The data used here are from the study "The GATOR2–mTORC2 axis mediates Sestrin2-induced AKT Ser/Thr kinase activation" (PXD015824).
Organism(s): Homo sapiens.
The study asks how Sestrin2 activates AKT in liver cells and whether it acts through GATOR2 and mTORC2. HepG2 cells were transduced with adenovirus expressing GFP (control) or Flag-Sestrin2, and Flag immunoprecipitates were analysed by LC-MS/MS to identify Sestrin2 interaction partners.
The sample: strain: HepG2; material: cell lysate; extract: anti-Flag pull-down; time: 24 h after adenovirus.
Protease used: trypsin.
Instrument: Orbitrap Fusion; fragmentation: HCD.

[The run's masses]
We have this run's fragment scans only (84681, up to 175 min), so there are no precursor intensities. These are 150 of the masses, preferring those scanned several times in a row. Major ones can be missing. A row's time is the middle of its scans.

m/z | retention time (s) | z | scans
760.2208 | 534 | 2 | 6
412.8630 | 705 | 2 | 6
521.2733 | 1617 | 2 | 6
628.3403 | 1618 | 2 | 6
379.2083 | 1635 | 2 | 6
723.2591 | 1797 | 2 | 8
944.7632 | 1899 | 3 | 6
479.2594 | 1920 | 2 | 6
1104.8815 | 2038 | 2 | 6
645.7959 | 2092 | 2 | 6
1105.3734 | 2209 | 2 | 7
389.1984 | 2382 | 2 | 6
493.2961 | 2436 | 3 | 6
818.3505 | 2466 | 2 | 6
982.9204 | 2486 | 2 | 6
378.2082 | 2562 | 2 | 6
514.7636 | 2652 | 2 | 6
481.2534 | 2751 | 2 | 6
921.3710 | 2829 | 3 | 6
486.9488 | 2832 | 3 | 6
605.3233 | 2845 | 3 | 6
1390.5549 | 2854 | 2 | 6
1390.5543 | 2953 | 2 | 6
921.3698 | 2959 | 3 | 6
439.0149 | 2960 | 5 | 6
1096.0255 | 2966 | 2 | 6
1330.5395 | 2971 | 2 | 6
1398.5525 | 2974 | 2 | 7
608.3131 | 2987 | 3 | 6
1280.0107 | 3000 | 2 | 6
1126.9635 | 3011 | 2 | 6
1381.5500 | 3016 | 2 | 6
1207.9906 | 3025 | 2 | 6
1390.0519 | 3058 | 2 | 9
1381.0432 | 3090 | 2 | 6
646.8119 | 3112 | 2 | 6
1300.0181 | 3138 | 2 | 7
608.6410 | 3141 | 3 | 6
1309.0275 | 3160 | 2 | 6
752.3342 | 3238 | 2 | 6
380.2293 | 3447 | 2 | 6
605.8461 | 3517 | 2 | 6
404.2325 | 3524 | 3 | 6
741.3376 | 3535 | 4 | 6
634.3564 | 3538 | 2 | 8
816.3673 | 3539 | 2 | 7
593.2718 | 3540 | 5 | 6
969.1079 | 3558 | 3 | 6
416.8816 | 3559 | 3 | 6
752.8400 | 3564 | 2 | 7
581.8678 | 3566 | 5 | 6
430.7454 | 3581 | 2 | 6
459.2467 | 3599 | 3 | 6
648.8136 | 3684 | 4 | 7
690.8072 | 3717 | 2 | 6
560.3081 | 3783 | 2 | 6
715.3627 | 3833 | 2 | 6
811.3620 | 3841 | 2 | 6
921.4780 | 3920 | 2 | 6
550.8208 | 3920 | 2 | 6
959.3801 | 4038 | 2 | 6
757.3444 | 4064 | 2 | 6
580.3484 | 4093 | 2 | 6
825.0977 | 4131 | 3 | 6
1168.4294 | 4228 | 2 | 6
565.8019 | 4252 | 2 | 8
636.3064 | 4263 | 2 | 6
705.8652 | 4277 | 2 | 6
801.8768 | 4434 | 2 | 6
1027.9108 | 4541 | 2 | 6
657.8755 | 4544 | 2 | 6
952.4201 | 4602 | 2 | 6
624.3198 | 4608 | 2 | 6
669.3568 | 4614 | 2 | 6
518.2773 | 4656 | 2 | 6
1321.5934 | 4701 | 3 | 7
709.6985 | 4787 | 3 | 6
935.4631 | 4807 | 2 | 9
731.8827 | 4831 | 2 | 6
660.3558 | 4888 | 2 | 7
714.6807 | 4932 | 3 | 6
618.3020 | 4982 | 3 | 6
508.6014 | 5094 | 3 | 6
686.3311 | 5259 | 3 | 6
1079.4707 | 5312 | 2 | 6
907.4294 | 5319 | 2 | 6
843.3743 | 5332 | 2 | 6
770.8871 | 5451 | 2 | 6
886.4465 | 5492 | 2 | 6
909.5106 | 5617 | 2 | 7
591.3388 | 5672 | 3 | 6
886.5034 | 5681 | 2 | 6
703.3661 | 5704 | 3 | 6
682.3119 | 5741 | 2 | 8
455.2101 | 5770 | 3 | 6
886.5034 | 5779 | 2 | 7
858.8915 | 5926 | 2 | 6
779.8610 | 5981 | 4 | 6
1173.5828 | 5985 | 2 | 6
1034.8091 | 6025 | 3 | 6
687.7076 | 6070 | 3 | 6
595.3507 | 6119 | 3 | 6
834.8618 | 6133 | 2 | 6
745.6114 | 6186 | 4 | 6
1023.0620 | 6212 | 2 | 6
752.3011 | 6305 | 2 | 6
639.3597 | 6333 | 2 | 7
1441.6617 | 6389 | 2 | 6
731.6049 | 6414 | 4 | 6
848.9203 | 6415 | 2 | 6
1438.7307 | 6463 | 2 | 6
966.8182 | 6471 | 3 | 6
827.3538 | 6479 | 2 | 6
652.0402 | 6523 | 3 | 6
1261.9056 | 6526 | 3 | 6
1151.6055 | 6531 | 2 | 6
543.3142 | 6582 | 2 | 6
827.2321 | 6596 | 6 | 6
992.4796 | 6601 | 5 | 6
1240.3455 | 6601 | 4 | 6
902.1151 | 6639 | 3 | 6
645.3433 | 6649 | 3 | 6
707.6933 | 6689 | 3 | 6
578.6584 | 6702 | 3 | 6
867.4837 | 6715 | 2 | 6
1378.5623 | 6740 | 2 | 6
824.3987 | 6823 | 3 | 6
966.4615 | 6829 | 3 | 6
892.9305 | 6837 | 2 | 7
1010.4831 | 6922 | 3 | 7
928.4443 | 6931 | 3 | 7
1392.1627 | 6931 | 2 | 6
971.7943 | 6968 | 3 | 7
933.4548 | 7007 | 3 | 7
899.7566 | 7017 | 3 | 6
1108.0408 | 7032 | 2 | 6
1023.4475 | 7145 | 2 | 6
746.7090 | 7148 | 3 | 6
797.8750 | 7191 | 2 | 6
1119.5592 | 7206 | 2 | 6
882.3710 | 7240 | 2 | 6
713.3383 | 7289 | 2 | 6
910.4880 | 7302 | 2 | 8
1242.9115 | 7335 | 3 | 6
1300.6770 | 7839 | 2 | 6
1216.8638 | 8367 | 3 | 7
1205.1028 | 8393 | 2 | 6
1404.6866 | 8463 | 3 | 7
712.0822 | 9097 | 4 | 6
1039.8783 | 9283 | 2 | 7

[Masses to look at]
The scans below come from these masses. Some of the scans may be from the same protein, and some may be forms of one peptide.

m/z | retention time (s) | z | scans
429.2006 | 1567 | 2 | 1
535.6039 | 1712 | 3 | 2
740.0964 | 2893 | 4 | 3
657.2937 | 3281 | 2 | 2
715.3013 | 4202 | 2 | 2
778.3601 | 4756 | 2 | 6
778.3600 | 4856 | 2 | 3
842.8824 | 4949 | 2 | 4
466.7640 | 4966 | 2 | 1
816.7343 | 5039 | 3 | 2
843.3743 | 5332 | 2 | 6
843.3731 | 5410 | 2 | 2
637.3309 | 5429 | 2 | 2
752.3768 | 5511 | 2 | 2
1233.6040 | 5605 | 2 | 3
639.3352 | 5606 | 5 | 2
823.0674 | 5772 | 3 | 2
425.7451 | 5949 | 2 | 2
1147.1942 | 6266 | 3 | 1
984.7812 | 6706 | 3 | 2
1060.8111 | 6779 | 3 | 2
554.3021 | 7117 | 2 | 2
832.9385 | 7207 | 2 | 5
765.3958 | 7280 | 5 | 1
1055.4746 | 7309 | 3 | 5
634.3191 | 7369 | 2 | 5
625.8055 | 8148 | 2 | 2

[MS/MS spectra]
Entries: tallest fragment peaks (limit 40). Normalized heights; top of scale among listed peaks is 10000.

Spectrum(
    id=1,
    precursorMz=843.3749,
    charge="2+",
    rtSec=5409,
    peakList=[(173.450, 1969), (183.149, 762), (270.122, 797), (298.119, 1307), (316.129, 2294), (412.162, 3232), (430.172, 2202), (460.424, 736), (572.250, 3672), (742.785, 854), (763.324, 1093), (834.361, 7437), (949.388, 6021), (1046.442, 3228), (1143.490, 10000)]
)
ID: EWNLPPN[Deamidated]APAC[Carbamidomethyl]MER
Reliability: firm, 99%
Other contenders: n/a
Protein: Methylosome protein WDR77 (WDR77, Q9BQA1)
Matched peaks:
1143.490: y(10)
834.361: y(7)
949.388: y(8)
572.250: y(10)++
412.162: b(3)-H2O
1046.442: y(9)
316.129: b(2)
430.172: b(3)
298.119: b(2)-H2O
763.324: y(6)

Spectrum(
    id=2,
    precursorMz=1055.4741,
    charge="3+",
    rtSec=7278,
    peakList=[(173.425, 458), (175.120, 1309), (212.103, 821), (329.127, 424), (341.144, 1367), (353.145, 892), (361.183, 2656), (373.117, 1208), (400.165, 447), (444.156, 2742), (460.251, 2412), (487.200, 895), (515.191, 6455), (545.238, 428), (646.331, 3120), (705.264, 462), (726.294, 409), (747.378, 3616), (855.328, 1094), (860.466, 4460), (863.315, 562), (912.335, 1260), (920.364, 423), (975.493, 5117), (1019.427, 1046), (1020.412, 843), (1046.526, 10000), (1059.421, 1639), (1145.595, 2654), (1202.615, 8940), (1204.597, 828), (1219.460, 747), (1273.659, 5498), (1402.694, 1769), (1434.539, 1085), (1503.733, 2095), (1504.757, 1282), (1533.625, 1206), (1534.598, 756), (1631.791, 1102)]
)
ID: DPC[Carbamidomethyl]AAPNEGFC[Carbamidomethyl]SAGVQTEAGVADLTWVGER
Reliability: firm, 99%
Other contenders: n/a
Protein: Methylosome protein WDR77 (WDR77, Q9BQA1)
Matched peaks:
1046.526: y(9)
1202.615: y(11)
515.191: b(5)
1273.659: y(12)
975.493: y(8)
860.466: y(7)
747.378: y(6)
646.331: y(5)
444.156: b(4)
361.183: y(3)
1145.595: y(10)
460.251: y(4)
1503.733: y(14)
1402.694: y(13)
1059.421: b(10)
341.144: PNE internal
175.120: y(1)
373.117: b(3)
1533.625: b(15)
1631.791: y(15)
855.328: b(8)
1434.539: b(14)
487.200: a(5)
212.103: PN internal
1219.460: b(11)
705.264: PNEGFC[Carbamidomethyl] internal
400.165: PC[Carbamidomethyl]AA internal
545.238: PNEGF internal
329.127: PC[Carbamidomethyl]A internal
726.294: b(7)

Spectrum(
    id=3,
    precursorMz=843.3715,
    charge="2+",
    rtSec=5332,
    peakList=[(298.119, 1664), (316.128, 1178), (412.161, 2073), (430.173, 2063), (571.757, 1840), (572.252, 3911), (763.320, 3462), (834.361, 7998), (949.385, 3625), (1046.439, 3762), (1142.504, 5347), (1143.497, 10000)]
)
The same precursor as scan 1. Recurring here: scan 1's b(2), b(3), y(6), y(7), y(8), y(9), y(10) and y(10)++.
ID: EWNLPPN[Deamidated]APAC[Carbamidomethyl]MER
Reliability: firm, 99%
Other contenders: n/a
Protein: Methylosome protein WDR77 (WDR77, Q9BQA1)
Matched peaks:
1143.497: y(10)
834.361: y(7)
572.252: y(10)++
1046.439: y(9)
949.385: y(8)
763.320: y(6)
412.161: b(3)-H2O
430.173: b(3)
298.119: b(2)-H2O
316.128: b(2)

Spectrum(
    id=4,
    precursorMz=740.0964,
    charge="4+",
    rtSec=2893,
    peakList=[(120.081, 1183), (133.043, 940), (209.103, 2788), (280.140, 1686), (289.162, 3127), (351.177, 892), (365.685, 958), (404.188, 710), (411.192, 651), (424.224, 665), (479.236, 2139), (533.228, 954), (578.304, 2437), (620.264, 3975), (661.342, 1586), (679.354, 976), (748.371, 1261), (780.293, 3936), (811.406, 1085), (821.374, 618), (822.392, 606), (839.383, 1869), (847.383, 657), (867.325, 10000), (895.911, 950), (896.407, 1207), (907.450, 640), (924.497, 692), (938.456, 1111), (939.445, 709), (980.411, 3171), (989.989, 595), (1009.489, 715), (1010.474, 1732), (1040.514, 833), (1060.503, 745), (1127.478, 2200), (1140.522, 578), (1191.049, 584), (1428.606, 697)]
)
ID: AHAAQVTC[Carbamidomethyl]VAASPHKDSVFLSC[Carbamidomethyl]SEDNR
Reliability: firm, 99%
Other contenders: n/a
Protein: Methylosome protein WDR77 (WDR77, Q9BQA1)
Matched peaks:
867.325: y(7)
620.264: y(5)
780.293: y(6)
980.411: y(8)
289.162: y(2)
209.103: b(2)
578.304: b(6)
1127.478: y(9)
479.236: b(5)
839.383: b(8)
280.140: b(3)
661.342: b(7)-H2O
896.407: y(15)++ M+1
120.081: immonium F
938.456: b(9)
679.354: b(7)
533.228: y(4)
895.911: y(15)++
133.043: immonium C(cam)
351.177: b(4)
1009.489: b(10)
404.188: y(3)
1428.606: y(12)
847.383: y(14)++
411.192: b(8)-H2O++
821.374: b(8)-H2O

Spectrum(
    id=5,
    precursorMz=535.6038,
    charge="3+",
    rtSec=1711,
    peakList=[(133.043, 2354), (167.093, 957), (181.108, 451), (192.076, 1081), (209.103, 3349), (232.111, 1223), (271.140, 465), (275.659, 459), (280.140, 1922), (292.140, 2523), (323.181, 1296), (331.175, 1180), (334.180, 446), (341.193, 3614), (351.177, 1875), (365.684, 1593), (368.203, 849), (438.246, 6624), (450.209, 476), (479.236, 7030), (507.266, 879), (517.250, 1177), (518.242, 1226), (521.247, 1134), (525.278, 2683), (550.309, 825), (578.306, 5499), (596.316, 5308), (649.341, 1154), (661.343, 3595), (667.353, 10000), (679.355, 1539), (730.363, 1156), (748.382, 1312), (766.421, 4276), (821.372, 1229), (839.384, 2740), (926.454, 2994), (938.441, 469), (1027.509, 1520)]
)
Compared with scan 4, the neutral mass is about 1352.57 Da lighter. Recurring here: scan 4's b(2), b(3), b(4), b(5), b(6), b(7) and b(8).
ID: AHAAQVTC[Carbamidomethyl]VAASPH[Carbamidomethyl]K
Reliability: fair, 65%
Other contenders: AHAAQVTC[Carbamidomethyl]VAASPHK[Carbamidomethyl], speculative, 5%
The site of the modification is ambiguous.
Protein: Methylosome protein WDR77 (WDR77, Q9BQA1), if the peptide is right
Matched peaks, taking the likeliest candidate:
667.353: y(6)
479.236: b(5)
438.246: y(3)
578.306: b(6)
596.316: y(5)
766.421: y(7)
341.193: y(2)
661.343: b(7)-H2O
209.103: b(2)
926.454: y(8)
839.384: b(8)
525.278: y(4)
292.140: PH[Carbamidomethyl] internal
133.043: immonium C(cam)
280.140: b(3)
351.177: b(4)
679.355: b(7)
1027.509: y(9)
323.181: y(2)-H2O
821.372: b(8)-H2O
331.175: b(7)-H2O++
649.341: y(6)-H2O
507.266: y(4)-H2O
550.309: a(6)
450.209: ASPH[Carbamidomethyl] internal
271.140: AAQ internal
181.108: a(2)
334.180: y(6)++

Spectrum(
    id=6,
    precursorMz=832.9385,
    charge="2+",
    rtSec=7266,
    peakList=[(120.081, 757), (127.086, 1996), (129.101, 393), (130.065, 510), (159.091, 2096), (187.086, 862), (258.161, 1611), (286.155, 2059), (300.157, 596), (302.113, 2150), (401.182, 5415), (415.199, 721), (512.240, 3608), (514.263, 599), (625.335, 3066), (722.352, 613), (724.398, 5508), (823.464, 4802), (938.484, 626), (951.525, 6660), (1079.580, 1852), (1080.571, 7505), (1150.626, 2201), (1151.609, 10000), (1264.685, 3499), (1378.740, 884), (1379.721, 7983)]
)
ID: VWDLAQ[Deamidated]QVVLSSYR
Reliability: firm, 98%
Other contenders: n/a
Protein: Methylosome protein WDR77 (WDR77, Q9BQA1)
Matched peaks:
1151.609: y(10)
1379.721: y(12)
1080.571: y(9)
951.525: y(8)
724.398: y(6)
401.182: b(3)
823.464: y(7)
512.240: y(4)
1264.685: y(11)
625.335: y(5)
302.113: WD internal
159.091: immonium W
286.155: b(2)
258.161: a(2)
415.199: WDL internal
514.263: b(4)
300.157: DLA internal

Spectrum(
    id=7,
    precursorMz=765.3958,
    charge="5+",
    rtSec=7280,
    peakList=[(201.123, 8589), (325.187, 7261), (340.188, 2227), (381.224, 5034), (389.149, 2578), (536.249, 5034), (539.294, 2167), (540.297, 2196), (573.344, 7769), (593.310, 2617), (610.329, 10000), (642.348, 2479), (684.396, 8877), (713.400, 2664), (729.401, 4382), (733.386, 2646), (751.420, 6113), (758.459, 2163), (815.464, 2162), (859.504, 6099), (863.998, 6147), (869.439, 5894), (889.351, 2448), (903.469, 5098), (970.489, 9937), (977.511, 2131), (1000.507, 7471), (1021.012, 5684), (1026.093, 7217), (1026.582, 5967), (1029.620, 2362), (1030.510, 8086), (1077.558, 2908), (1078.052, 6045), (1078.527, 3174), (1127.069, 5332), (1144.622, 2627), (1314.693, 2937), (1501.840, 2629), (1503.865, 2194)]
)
ID: DIC[Carbamidomethyl]IKVWDLAQQVVLSSYRAHAAQVTC[Carbamidomethyl]VAASPHK as its M+1 isotope
Reliability: speculative, 35%
Other contenders: DIC[Carbamidomethyl]IKVWDLAQQ[Deamidated]VVLSSYRAHAAQVTC[Carbamidomethyl]VAASPHK, speculative, 25%; DIC[Carbamidomethyl]IKVWDLAQ[Deamidated]QVVLSSYRAHAAQVTC[Carbamidomethyl]VAASPHK, speculative, 25%
A deamidated peptide is hard to tell from a heavier isotope of the unmodified one.
Protein: Methylosome protein WDR77 (WDR77, Q9BQA1)
Matched peaks, taking the likeliest candidate:
610.329: y(6)
970.489: y(9)
201.123: a(2)
1030.510: b(8)
1078.052: y(20)++ M+1
869.439: y(8)
1021.012: y(19)++
1127.069: y(21)++
381.224: y(3)
729.401: b(6)
1077.558: y(20)++
593.310: y(6)-NH3
389.149: b(3)
540.297: y(5) M+1
539.294: y(5)
977.511: y(18)++

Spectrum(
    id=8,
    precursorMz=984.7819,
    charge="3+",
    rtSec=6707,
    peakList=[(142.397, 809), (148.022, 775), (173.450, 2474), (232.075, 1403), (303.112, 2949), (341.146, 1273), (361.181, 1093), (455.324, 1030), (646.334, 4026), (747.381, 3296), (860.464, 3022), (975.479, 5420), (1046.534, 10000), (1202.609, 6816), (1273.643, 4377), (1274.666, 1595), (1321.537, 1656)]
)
Against scan 2, this peptide measures about 212.08 Da lighter. Recurring here: scan 2's y(3), y(5), y(6), y(7), y(8), y(9), y(11) and y(12). Shifted by that mass: that scan's b(4) to 232.075 (b(2) here), b(5) to 303.112 (b(3) here), b(15) to 1321.537 (b(13) here).
ID: C[Carbamidomethyl]AAPNEGFC[Carbamidomethyl]SAGVQTEAGVADLTWVGER
Reliability: good, 90%
Other contenders: n/a
Protein: Methylosome protein WDR77 (WDR77, Q9BQA1)
Matched peaks:
1046.534: y(9)
1202.609: y(11)
975.479: y(8)
1273.643: y(12)
646.334: y(5)
747.381: y(6)
860.464: y(7)
303.112: b(3)
1321.537: b(13)
232.075: b(2)
341.146: PNE internal
361.181: y(3)

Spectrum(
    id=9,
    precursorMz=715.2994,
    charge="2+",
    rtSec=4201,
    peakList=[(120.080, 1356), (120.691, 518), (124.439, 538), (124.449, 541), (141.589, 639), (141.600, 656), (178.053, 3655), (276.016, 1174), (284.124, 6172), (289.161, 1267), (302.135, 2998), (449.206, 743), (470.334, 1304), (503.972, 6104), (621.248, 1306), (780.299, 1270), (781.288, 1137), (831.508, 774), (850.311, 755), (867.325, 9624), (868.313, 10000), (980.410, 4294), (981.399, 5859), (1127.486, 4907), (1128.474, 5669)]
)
ID: unassigned

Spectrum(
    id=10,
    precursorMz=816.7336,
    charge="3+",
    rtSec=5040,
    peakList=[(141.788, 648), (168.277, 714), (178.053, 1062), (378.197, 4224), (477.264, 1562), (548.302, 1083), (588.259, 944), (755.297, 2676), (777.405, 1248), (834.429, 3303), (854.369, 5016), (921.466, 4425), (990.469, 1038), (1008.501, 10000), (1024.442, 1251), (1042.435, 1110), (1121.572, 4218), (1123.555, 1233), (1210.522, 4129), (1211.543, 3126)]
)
ID: YEHD[Dehydrated]DIVSTVSVLSSGTQAVSGSK
Reliability: speculative, 15%
Other contenders: YEHDD[Dehydrated]IVSTVSVLSSGTQAVSGSK, speculative, 15%; YE[Dehydrated]HDDIVSTVSVLSSGTQAVSGSK, speculative, 5%
The site of the modification is ambiguous.
Protein: Methylosome protein WDR77 (WDR77, Q9BQA1), if the peptide is right
Matched peaks, taking the likeliest candidate:
1008.501: y(11)
854.369: b(7)
921.466: y(10)
378.197: y(4)
1121.572: y(12)
1210.522: b(11)-H2O
834.429: y(9)
755.297: b(6)
477.264: y(5)
1024.442: b(9)-H2O
777.405: y(8)
1042.435: b(9)
548.302: y(6)
990.469: y(11)-H2O

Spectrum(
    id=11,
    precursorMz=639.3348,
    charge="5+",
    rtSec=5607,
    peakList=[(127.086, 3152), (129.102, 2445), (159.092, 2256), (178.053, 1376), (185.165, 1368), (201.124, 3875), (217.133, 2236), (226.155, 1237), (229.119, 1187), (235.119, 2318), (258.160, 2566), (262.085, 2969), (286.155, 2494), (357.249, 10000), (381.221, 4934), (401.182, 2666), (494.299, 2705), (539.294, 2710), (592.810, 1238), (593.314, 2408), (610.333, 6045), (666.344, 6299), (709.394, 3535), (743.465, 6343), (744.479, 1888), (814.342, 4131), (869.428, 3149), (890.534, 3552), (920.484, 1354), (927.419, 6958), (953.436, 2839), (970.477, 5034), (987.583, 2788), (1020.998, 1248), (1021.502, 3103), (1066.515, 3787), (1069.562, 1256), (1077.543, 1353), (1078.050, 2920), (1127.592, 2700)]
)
ID: VWDLAQQVVLSSYRAHAAQVTC[Carbamidomethyl]VAASPHK
Reliability: good, 90%
Other contenders: n/a
Protein: Methylosome protein WDR77 (WDR77, Q9BQA1)
Matched peaks:
610.333: y(6)
970.477: y(9)
381.221: y(3)
709.394: y(7)
869.428: y(8)
1078.050: y(20)++ M+1
953.436: y(9)-NH3
539.294: y(5)
401.182: b(3)
258.160: a(2)
286.155: b(2)
129.102: y(1)-H2O
593.314: y(6)-NH3
159.092: immonium W
1077.543: y(20)++
1069.562: y(10)
1020.998: y(19)++

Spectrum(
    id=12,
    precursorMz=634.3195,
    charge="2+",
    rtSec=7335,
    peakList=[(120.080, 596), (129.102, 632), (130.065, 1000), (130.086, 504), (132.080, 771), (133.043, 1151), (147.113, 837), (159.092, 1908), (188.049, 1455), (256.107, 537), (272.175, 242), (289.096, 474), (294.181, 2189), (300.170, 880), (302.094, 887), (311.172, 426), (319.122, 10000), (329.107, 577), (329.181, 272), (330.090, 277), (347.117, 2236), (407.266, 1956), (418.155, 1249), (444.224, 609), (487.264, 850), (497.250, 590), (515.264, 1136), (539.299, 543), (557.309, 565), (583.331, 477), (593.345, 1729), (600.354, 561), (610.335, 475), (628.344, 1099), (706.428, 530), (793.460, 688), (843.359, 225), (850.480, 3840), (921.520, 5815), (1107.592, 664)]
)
ID: C[Carbamidomethyl]WAGSLWLFK
Reliability: firm, 99%
Other contenders: n/a
Protein: Methylosome protein WDR77 (WDR77, Q9BQA1)
Matched peaks:
319.122: a(2)
921.520: y(8)
850.480: y(7)
347.117: b(2)
294.181: y(2)
407.266: y(3)
159.092: immonium W
593.345: y(4)
418.155: b(3)
133.043: a(1)
300.170: LW internal
147.113: y(1)
793.460: y(6)
1107.592: y(9)
129.102: y(1)-H2O
444.224: GSLW internal
120.080: immonium F
329.107: b(2)-H2O
706.428: y(5)
130.086: y(1)-NH3
329.181: AGSL internal
272.175: LW-CO internal
843.359: b(7)-H2O

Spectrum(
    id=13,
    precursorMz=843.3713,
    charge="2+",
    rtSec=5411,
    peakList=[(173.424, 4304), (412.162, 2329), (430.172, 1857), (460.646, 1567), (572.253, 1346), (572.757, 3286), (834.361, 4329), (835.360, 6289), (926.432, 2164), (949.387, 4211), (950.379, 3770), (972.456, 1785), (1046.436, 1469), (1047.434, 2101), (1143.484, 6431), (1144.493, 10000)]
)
ID: EWNLPPN[Deamidated]APAC[Carbamidomethyl]MER
Reliability: tentative, 40%
Other contenders: n/a
Protein: Methylosome protein WDR77 (WDR77, Q9BQA1), if the peptide is right
Matched peaks:
1143.484: y(10)
835.360: b(7)-NH3
834.361: y(7)
949.387: y(8)
412.162: b(3)-H2O
430.172: b(3)
1046.436: y(9)
572.253: y(10)++

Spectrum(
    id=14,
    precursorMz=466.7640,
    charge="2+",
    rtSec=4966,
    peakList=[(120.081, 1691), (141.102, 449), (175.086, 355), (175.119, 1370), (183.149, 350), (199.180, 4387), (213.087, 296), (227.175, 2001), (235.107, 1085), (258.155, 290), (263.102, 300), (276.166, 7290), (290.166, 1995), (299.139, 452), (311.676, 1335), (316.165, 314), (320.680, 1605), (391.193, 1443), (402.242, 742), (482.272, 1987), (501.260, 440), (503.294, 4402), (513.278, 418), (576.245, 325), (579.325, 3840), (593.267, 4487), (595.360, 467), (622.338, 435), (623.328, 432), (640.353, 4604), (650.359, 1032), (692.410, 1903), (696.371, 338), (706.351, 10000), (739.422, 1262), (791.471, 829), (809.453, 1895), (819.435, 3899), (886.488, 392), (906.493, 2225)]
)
ID: ILLW[Oxidation]DTR
Reliability: good, 90%
Other contenders: n/a
Protein: Methylosome protein WDR77 (WDR77, Q9BQA1) (or a close relative)
Matched peaks:
706.351: y(5)
276.166: y(2)
593.267: y(4)
199.180: a(2)
819.435: y(6)
227.175: b(2)
391.193: y(3)
175.119: y(1)
576.245: y(4)-NH3
316.165: LW[Oxidation] internal
258.155: y(2)-H2O

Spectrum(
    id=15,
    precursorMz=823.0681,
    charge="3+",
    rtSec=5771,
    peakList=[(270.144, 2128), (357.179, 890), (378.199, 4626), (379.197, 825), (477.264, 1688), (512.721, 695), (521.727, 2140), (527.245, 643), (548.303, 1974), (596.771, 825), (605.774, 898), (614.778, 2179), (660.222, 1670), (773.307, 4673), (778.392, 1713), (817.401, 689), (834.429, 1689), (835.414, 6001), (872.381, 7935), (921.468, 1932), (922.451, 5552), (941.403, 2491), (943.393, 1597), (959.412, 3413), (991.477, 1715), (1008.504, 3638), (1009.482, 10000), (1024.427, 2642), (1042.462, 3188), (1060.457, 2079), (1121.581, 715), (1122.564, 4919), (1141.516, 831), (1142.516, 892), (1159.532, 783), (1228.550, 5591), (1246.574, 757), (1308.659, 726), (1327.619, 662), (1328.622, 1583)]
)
ID: YEHDDIVSTVSVLSSGTQ[Deamidated]AVSGSK
Reliability: firm, 98%
Other contenders: n/a
Protein: Methylosome protein WDR77 (WDR77, Q9BQA1)
Matched peaks:
1009.482: y(11)
872.381: b(7)
835.414: y(9)
1228.550: b(11)-H2O
922.451: y(10)
1122.564: y(12)
773.307: b(6)
378.199: y(4)
959.412: b(8)
1042.462: b(9)-H2O
941.403: b(8)-H2O
614.778: b(11)-H2O++
521.727: b(9)-H2O++
1060.457: b(9)
548.303: y(6)
991.477: y(11)-H2O
778.392: y(8)
477.264: y(5)
660.222: b(5)
1142.516: b(10)-H2O M+1
1141.516: b(10)-H2O
1159.532: b(10)
1246.574: b(11)
1308.659: y(14)
817.401: precursor-NH3+++
1327.619: b(12)-H2O

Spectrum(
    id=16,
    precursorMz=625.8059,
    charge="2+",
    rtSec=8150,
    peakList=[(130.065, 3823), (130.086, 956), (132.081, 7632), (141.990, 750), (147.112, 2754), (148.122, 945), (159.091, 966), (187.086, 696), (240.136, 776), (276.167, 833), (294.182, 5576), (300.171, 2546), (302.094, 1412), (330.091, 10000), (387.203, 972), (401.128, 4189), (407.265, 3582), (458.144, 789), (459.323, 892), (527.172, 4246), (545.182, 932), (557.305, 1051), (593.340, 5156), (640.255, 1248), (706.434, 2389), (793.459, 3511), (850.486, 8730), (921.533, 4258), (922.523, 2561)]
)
Against scan 12, the neutral mass is about 17.03 Da lighter. The peaks in common include scan 12's y(1), y(2), y(3), y(4), y(5), y(6), y(7) and y(8). Shifted by that mass: scan 12's b(2) to 330.091, b(3) to 401.128.
ID: C[Pyro-carbamidomethyl]WAGSLWLFK
Reliability: fair, 75%
Other contenders: n/a
Protein: Methylosome protein WDR77 (WDR77, Q9BQA1), if the peptide is right
Matched peaks:
330.091: b(2)
850.486: y(7)
294.182: y(2)
593.340: y(4)
921.533: y(8)
527.172: b(5)-H2O
401.128: b(3)
407.265: y(3)
793.459: y(6)
147.112: y(1)
300.171: LW internal
706.434: y(5)
302.094: a(2)
640.255: b(6)-H2O
387.203: SLW internal
159.091: immonium W
130.086: y(1)-NH3
545.182: b(5)
458.144: b(4)

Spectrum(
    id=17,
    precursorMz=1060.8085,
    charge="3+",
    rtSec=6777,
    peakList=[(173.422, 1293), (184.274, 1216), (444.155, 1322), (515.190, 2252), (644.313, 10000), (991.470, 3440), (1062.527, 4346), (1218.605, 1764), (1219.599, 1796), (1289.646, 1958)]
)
ID: DPC[Carbamidomethyl]AAPNEGFC[Carbamidomethyl]SAGVQTEAGVADLTW[Oxidation]VGER
Reliability: speculative, 35%
Other contenders: n/a
Protein: Methylosome protein WDR77 (WDR77, Q9BQA1), if the peptide is right
Matched peaks:
644.313: y(5)-H2O
1062.527: y(9)
991.470: y(8)
515.190: b(5)
1289.646: y(12)
1219.599: y(11) M+1
1218.605: y(11)
444.155: b(4)

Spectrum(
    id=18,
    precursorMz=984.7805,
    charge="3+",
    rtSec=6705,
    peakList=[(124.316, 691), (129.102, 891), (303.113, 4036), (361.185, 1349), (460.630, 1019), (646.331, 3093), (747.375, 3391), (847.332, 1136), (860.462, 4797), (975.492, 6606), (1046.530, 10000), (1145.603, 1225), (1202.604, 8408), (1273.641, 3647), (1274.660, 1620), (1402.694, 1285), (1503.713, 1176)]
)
Same precursor as scan 8 and at about the same time. Shared peaks include that scan's y(3), y(5), y(6), y(7), y(8), y(9), y(11) and y(12).
ID: C[Carbamidomethyl]AAPNEGFC[Carbamidomethyl]SAGVQTEAGVADLTWVGER
Reliability: good, 90%
Other contenders: n/a
Protein: Methylosome protein WDR77 (WDR77, Q9BQA1)
Matched peaks:
1046.530: y(9)
1202.604: y(11)
975.492: y(8)
860.462: y(7)
303.113: b(3)
1273.641: y(12)
747.375: y(6)
646.331: y(5)
361.185: y(3)
1402.694: y(13)
1145.603: y(10)
847.332: b(8)

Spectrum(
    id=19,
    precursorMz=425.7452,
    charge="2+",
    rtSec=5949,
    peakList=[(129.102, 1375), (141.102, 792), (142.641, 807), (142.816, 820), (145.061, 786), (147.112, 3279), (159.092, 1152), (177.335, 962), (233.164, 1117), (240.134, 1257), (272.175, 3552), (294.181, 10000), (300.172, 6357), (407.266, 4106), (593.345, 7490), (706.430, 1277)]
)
Against scan 12, the neutral mass is about 417.15 Da lighter. Recurring here: that scan's y(1), y(2), y(3), y(4) and y(5).
ID: GSLWLFK
Reliability: firm, 99%
Other contenders: n/a
Protein: Methylosome protein WDR77 (WDR77, Q9BQA1)
Matched peaks:
294.181: y(2)
593.345: y(4)
300.172: LW internal
407.266: y(3)
272.175: LW-CO internal
147.112: y(1)
129.102: y(1)-H2O
706.430: y(5)
240.134: b(3)-H2O
159.092: immonium W
145.061: b(2)

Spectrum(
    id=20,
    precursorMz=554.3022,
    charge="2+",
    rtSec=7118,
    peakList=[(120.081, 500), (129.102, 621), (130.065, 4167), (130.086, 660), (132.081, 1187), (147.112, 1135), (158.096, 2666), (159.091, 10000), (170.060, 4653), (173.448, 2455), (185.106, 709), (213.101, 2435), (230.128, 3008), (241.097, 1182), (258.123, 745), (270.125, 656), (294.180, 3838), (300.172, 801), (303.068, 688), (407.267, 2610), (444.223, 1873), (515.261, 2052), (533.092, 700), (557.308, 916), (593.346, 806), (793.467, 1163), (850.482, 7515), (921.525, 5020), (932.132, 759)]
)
Compared with scan 12, the neutral mass is about 160.03 Da lighter. Recurring here: scan 12's y(1), y(2), y(3), y(4), y(6), y(7) and y(8). Moved by the same mass: scan 12's b(3) to 258.123 (b(2) here).
ID: WAGSLWLFK
Reliability: firm, 99%
Other contenders: n/a
Protein: Methylosome protein WDR77 (WDR77, Q9BQA1)
Matched peaks:
159.091: immonium W
850.482: y(7)
921.525: y(8)
294.180: y(2)
230.128: a(2)
407.267: y(3)
515.261: b(5)
444.223: GSLW internal
793.467: y(6)
147.112: y(1)
593.346: y(4)
300.172: LW internal
258.123: b(2)
130.086: y(1)-NH3
129.102: y(1)-H2O
120.081: immonium F

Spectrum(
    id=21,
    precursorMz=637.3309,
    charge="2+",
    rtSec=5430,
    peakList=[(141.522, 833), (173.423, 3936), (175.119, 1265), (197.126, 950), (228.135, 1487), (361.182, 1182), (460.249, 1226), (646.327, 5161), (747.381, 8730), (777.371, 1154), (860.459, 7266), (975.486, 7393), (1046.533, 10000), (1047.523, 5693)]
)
Against scan 18, the neutral mass is about 1678.67 Da lighter. The peaks in common include scan 18's y(3), y(5), y(6), y(7), y(8) and y(9).
ID: AGVADLTWVGER
Reliability: firm, 99%
Other contenders: n/a
Protein: Methylosome protein WDR77 (WDR77, Q9BQA1)
Matched peaks:
1046.533: y(9)
747.381: y(6)
975.486: y(8)
860.459: y(7)
646.327: y(5)
228.135: b(3)
175.119: y(1)
460.249: y(4)
361.182: y(3)

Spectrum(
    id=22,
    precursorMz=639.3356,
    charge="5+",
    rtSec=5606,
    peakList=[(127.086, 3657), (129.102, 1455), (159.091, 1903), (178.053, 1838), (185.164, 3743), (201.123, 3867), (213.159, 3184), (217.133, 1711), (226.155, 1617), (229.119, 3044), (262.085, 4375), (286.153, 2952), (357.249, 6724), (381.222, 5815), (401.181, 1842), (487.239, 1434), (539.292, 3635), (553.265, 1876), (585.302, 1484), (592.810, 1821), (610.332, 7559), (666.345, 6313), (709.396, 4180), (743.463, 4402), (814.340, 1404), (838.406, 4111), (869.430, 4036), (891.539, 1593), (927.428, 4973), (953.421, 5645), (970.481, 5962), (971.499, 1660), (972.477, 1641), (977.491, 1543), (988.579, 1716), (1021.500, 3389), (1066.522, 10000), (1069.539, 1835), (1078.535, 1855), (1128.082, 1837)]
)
Same precursor as scan 11 and at about the same time. Recurring here: scan 11's b(3), y(3), y(5), y(6), y(7), y(8), y(9) and y(10).
ID: VWDLAQQVVLSSYRAHAAQVTC[Carbamidomethyl]VAASPHK
Reliability: good, 90%
Other contenders: n/a
Protein: Methylosome protein WDR77 (WDR77, Q9BQA1)
Matched peaks:
610.332: y(6)
970.481: y(9)
381.222: y(3)
709.396: y(7)
869.430: y(8)
539.292: y(5)
286.153: b(2)
159.091: immonium W
401.181: b(3)
1069.539: y(10)
977.491: y(18)++
585.302: b(5)
129.102: y(1)-H2O

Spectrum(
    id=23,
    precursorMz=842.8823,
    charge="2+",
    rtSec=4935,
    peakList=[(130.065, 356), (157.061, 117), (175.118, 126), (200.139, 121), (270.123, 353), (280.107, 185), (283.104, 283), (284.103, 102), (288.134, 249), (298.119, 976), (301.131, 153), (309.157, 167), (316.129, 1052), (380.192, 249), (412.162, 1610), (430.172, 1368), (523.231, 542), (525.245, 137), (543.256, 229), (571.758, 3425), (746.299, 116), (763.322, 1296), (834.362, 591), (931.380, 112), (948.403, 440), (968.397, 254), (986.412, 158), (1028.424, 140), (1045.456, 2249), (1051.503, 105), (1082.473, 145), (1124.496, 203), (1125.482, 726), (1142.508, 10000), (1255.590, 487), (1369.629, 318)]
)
Against scan 3, the neutral mass is about 0.98 Da lighter. Recurring here: that scan's b(2), b(3), y(6) and y(7). Moved by the same mass, divided by the ion's charge: scan 3's y(8) to 948.403, y(9) to 1045.456, y(10) to 1142.508, y(10)++ to 571.758.
ID: EWNLPPNAPAC[Carbamidomethyl]MER
Reliability: firm, 99%
Other contenders: n/a
Protein: Methylosome protein WDR77 (WDR77, Q9BQA1)
Matched peaks:
1142.508: y(10)
571.758: y(10)++
1045.456: y(9)
412.162: b(3)-H2O
430.172: b(3)
763.322: y(6)
316.129: b(2)
298.119: b(2)-H2O
1125.482: y(10)-NH3
834.362: y(7)
523.231: y(9)++
1255.590: y(11)
948.403: y(8)
1369.629: y(12)
288.134: a(2)
380.192: PPNA internal
543.256: b(4)
1124.496: y(10)-H2O
309.157: PPN internal
301.131: WN internal
1028.424: y(9)-NH3
525.245: b(4)-H2O
175.118: y(1)
746.299: y(6)-NH3
931.380: y(8)-NH3

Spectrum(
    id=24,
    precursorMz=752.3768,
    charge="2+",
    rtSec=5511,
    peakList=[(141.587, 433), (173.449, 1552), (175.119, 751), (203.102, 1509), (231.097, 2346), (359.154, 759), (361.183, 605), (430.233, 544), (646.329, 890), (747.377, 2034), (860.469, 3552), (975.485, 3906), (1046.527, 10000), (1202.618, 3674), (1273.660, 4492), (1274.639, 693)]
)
Against scan 21, this peptide measures about 230.09 Da heavier. Shared peaks include that scan's y(1), y(3), y(5), y(6), y(7), y(8) and y(9).
ID: TEAGVADLTWVGER
Reliability: firm, 99%
Other contenders: n/a
Protein: Methylosome protein WDR77 (WDR77, Q9BQA1)
Matched peaks:
1046.527: y(9)
1273.660: y(12)
975.485: y(8)
1202.618: y(11)
860.469: y(7)
231.097: b(2)
747.377: y(6)
203.102: a(2)
646.329: y(5)
359.154: b(4)
175.119: y(1)
361.183: y(3)

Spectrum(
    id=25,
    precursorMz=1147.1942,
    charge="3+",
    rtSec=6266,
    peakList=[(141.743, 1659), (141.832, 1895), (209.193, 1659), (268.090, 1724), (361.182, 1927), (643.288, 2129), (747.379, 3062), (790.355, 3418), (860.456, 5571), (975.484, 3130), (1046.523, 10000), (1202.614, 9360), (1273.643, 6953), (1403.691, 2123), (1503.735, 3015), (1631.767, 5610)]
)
Relative to scan 2, this peptide measures about 275.16 Da heavier. Shared peaks include that scan's y(3), y(6), y(7), y(8), y(9), y(11), y(12) and y(14). Moved by the same mass: scan 2's b(5) to 790.355 (b(7) here).
ID: FKDPC[Carbamidomethyl]AAPNEGFC[Carbamidomethyl]SAGVQTEAGVADLTWVGER
Reliability: good, 90%
Other contenders: n/a
Protein: Methylosome protein WDR77 (WDR77, Q9BQA1)
Matched peaks:
1046.523: y(9)
1202.614: y(11)
1273.643: y(12)
860.456: y(7)
790.355: b(7)
975.484: y(8)
747.379: y(6)
1503.735: y(14)
361.182: y(3)

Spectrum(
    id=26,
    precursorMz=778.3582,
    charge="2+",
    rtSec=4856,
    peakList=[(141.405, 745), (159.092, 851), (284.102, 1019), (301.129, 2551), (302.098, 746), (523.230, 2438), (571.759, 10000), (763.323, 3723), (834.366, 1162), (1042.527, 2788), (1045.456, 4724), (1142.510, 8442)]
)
Compared with scan 23, this peptide measures about 129.05 Da lighter. Shared peaks include scan 23's y(6), y(7), y(9), y(9)++, y(10) and y(10)++. Moved by the same mass: scan 23's b(3) to 301.129 (b(2) here).
ID: WNLPPNAPAC[Carbamidomethyl]MER
Reliability: good, 90%
Other contenders: n/a
Protein: Methylosome protein WDR77 (WDR77, Q9BQA1)
Matched peaks:
571.759: y(10)++
1142.510: y(10)
1045.456: y(9)
763.323: y(6)
301.129: b(2)
523.230: y(9)++
834.366: y(7)
284.102: b(2)-NH3
159.092: immonium W

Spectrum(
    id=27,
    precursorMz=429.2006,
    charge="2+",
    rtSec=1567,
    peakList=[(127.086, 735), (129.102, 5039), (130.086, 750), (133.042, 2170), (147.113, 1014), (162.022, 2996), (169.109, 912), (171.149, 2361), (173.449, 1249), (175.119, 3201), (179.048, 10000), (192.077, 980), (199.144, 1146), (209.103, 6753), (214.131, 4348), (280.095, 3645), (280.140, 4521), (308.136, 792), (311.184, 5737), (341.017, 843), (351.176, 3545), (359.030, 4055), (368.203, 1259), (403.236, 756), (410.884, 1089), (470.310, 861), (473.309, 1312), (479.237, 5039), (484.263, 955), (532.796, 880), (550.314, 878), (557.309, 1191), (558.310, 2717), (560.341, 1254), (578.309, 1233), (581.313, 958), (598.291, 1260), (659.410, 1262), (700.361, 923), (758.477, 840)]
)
Against scan 4, the neutral mass is about 2099.97 Da lighter. The peaks in common include scan 4's b(2), b(3), b(4), b(5) and b(6).
ID: AHAAQVTC[Carbamidomethyl]
Reliability: firm, 99%
Other contenders: n/a
Protein: Methylosome protein WDR77 (WDR77, Q9BQA1)
Matched peaks:
179.048: y(1)
209.103: b(2)
479.237: b(5)
280.140: b(3)
280.095: y(2)
351.176: b(4)
133.042: immonium C(cam)
578.309: b(6)

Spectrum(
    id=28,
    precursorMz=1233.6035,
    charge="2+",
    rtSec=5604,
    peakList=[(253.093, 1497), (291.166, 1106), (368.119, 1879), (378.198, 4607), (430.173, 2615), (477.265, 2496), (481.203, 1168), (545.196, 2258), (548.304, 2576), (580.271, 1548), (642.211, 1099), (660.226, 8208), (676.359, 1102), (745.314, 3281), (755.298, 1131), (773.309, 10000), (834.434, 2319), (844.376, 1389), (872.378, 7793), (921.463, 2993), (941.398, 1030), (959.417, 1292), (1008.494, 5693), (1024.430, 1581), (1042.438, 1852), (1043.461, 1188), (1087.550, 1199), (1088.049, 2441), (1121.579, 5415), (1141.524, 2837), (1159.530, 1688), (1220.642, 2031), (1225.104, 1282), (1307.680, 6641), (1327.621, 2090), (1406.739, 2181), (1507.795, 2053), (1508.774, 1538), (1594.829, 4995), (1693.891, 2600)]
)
Compared with scan 15, the neutral mass is about 0.99 Da lighter. Recurring here: that scan's b(5), b(6), b(7), b(8), b(10), y(4), y(5) and y(6). Shifted by that mass: scan 15's y(9) to 834.434, y(10) to 921.463, y(11) to 1008.494, y(12) to 1121.579, y(14) to 1307.680.
ID: YEHDDIVSTVSVLSSGTQAVSGSK
Reliability: firm, 99%
Other contenders: n/a
Protein: Methylosome protein WDR77 (WDR77, Q9BQA1)
Matched peaks:
773.309: b(6)
660.226: b(5)
872.378: b(7)
1307.680: y(14)
1008.494: y(11)
1121.579: y(12)
1594.829: y(17)
378.198: y(4)
745.314: a(6)
921.463: y(10)
1141.524: b(10)-H2O
430.173: b(3)
1693.891: y(18)
548.304: y(6)
477.265: y(5)
1088.049: y(22)++ M+1
834.434: y(9)
545.196: b(4)
1406.739: y(15)
1327.621: b(12)-H2O
1507.795: y(16)
1220.642: y(13)
368.119: HDD internal
1042.438: b(9)-H2O
1159.530: b(10)
253.093: HD internal
959.417: b(8)
1087.550: y(22)++
481.203: HDDI internal
755.298: b(6)-H2O
291.166: y(3)
676.359: y(7)
642.211: b(5)-H2O
941.398: b(8)-H2O

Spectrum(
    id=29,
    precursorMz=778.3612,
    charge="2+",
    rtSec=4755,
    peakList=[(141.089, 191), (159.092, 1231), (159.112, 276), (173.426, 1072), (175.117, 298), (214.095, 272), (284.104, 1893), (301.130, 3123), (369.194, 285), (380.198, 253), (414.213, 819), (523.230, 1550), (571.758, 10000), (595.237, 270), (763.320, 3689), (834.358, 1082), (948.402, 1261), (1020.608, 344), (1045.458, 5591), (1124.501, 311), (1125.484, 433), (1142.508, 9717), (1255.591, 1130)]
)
The same precursor as scan 26, but 2 min earlier. The peaks in common include scan 26's b(2), y(6), y(7), y(9), y(9)++, y(10) and y(10)++.
ID: WNLPPNAPAC[Carbamidomethyl]MER
Reliability: firm, 99%
Other contenders: n/a
Protein: Methylosome protein WDR77 (WDR77, Q9BQA1)
Matched peaks:
571.758: y(10)++
1142.508: y(10)
1045.458: y(9)
763.320: y(6)
301.130: b(2)
284.104: b(2)-NH3
523.230: y(9)++
948.402: y(8)
159.092: immonium W
1255.591: y(11)
834.358: y(7)
414.213: b(3)
1125.484: y(10)-NH3
1124.501: y(10)-H2O
175.117: y(1)
595.237: y(4)

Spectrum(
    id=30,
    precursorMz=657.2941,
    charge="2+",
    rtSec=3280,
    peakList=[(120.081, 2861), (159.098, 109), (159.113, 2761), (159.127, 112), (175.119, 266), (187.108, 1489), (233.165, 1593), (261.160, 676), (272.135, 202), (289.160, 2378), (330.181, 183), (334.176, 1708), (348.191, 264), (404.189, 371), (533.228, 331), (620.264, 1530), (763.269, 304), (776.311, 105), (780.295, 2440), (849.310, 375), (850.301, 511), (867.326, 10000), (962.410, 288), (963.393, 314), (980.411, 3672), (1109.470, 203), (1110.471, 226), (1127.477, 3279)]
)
Compared with scan 4, this peptide measures about 1643.78 Da lighter. The peaks in common include that scan's y(2), y(3), y(4), y(5), y(6), y(7), y(8) and y(9).
ID: SVFLSC[Carbamidomethyl]SEDNR
Reliability: firm, 99%
Other contenders: n/a
Protein: Methylosome protein WDR77 (WDR77, Q9BQA1)
Matched peaks:
867.326: y(7)
980.411: y(8)
1127.477: y(9)
120.081: immonium F
159.113: a(2)
780.295: y(6)
289.160: y(2)
334.176: b(3)
233.165: FL-CO internal
620.264: y(5)
187.108: b(2)
261.160: FL internal
850.301: y(7)-NH3
849.310: y(7)-H2O
404.189: y(3)
533.228: y(4)
763.269: y(6)-NH3
175.119: y(1)
348.191: FLS internal
1110.471: y(9)-H2O M+1
1109.470: y(9)-H2O
272.135: y(2)-NH3
330.181: FLS-H2O internal

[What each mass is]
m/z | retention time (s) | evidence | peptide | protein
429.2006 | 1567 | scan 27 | AHAAQVTC[Carbamidomethyl] | WDR77
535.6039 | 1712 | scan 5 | AHAAQVTC[Carbamidomethyl]VAASPH[Carbamidomethyl]K (uncertain) | WDR77, if the peptide is right
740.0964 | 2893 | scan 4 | AHAAQVTC[Carbamidomethyl]VAASPHKDSVFLSC[Carbamidomethyl]SEDNR | WDR77
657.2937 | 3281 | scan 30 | SVFLSC[Carbamidomethyl]SEDNR | WDR77
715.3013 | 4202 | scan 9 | unassigned | -
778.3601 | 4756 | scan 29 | WNLPPNAPAC[Carbamidomethyl]MER | WDR77
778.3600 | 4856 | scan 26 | WNLPPNAPAC[Carbamidomethyl]MER | WDR77
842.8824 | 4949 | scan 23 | EWNLPPNAPAC[Carbamidomethyl]MER | WDR77
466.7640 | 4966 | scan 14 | ILLW[Oxidation]DTR | WDR77 (or a close relative)
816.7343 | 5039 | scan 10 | YEHD[Dehydrated]DIVSTVSVLSSGTQAVSGSK (only a guess) | WDR77, if the peptide is right
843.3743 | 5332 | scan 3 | EWNLPPN[Deamidated]APAC[Carbamidomethyl]MER | WDR77
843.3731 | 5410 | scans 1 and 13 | EWNLPPN[Deamidated]APAC[Carbamidomethyl]MER | WDR77
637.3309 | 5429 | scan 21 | AGVADLTWVGER | WDR77
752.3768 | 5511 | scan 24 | TEAGVADLTWVGER | WDR77
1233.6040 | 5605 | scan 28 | YEHDDIVSTVSVLSSGTQAVSGSK | WDR77
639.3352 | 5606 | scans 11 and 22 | VWDLAQQVVLSSYRAHAAQVTC[Carbamidomethyl]VAASPHK | WDR77
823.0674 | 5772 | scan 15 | YEHDDIVSTVSVLSSGTQ[Deamidated]AVSGSK | WDR77
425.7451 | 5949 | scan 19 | GSLWLFK | WDR77
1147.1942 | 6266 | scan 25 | FKDPC[Carbamidomethyl]AAPNEGFC[Carbamidomethyl]SAGVQTEAGVADLTWVGER | WDR77
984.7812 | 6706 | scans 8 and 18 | C[Carbamidomethyl]AAPNEGFC[Carbamidomethyl]SAGVQTEAGVADLTWVGER | WDR77
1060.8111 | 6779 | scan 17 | DPC[Carbamidomethyl]AAPNEGFC[Carbamidomethyl]SAGVQTEAGVADLTW[Oxidation]VGER (only a guess) | WDR77, if the peptide is right
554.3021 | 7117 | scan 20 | WAGSLWLFK | WDR77
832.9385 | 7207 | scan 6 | VWDLAQ[Deamidated]QVVLSSYR | WDR77
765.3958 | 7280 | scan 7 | DIC[Carbamidomethyl]IKVWDLAQQVVLSSYRAHAAQVTC[Carbamidomethyl]VAASPHK as its M+1 isotope (uncertain) | WDR77
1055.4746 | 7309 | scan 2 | DPC[Carbamidomethyl]AAPNEGFC[Carbamidomethyl]SAGVQTEAGVADLTWVGER | WDR77
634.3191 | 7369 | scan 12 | C[Carbamidomethyl]WAGSLWLFK | WDR77
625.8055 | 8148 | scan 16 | C[Pyro-carbamidomethyl]WAGSLWLFK (uncertain) | WDR77, if the peptide is right

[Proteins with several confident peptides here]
- Scans 1, 2, 3, 4, 6, 7, 8, 11, 12, 14, 15, 18, 19, 20, 21, 22, 23, 24, 25, 26, 27, 28, 29 and 30: 18 peptides of Methylosome protein WDR77 (WDR77, Q9BQA1). These scans cover residues 16-29, 53-92 and 122-198 of its 342 residues. 1 of the peptides could also come from a close relative. Scans 5, 10, 13, 16 and 17 may belong here too.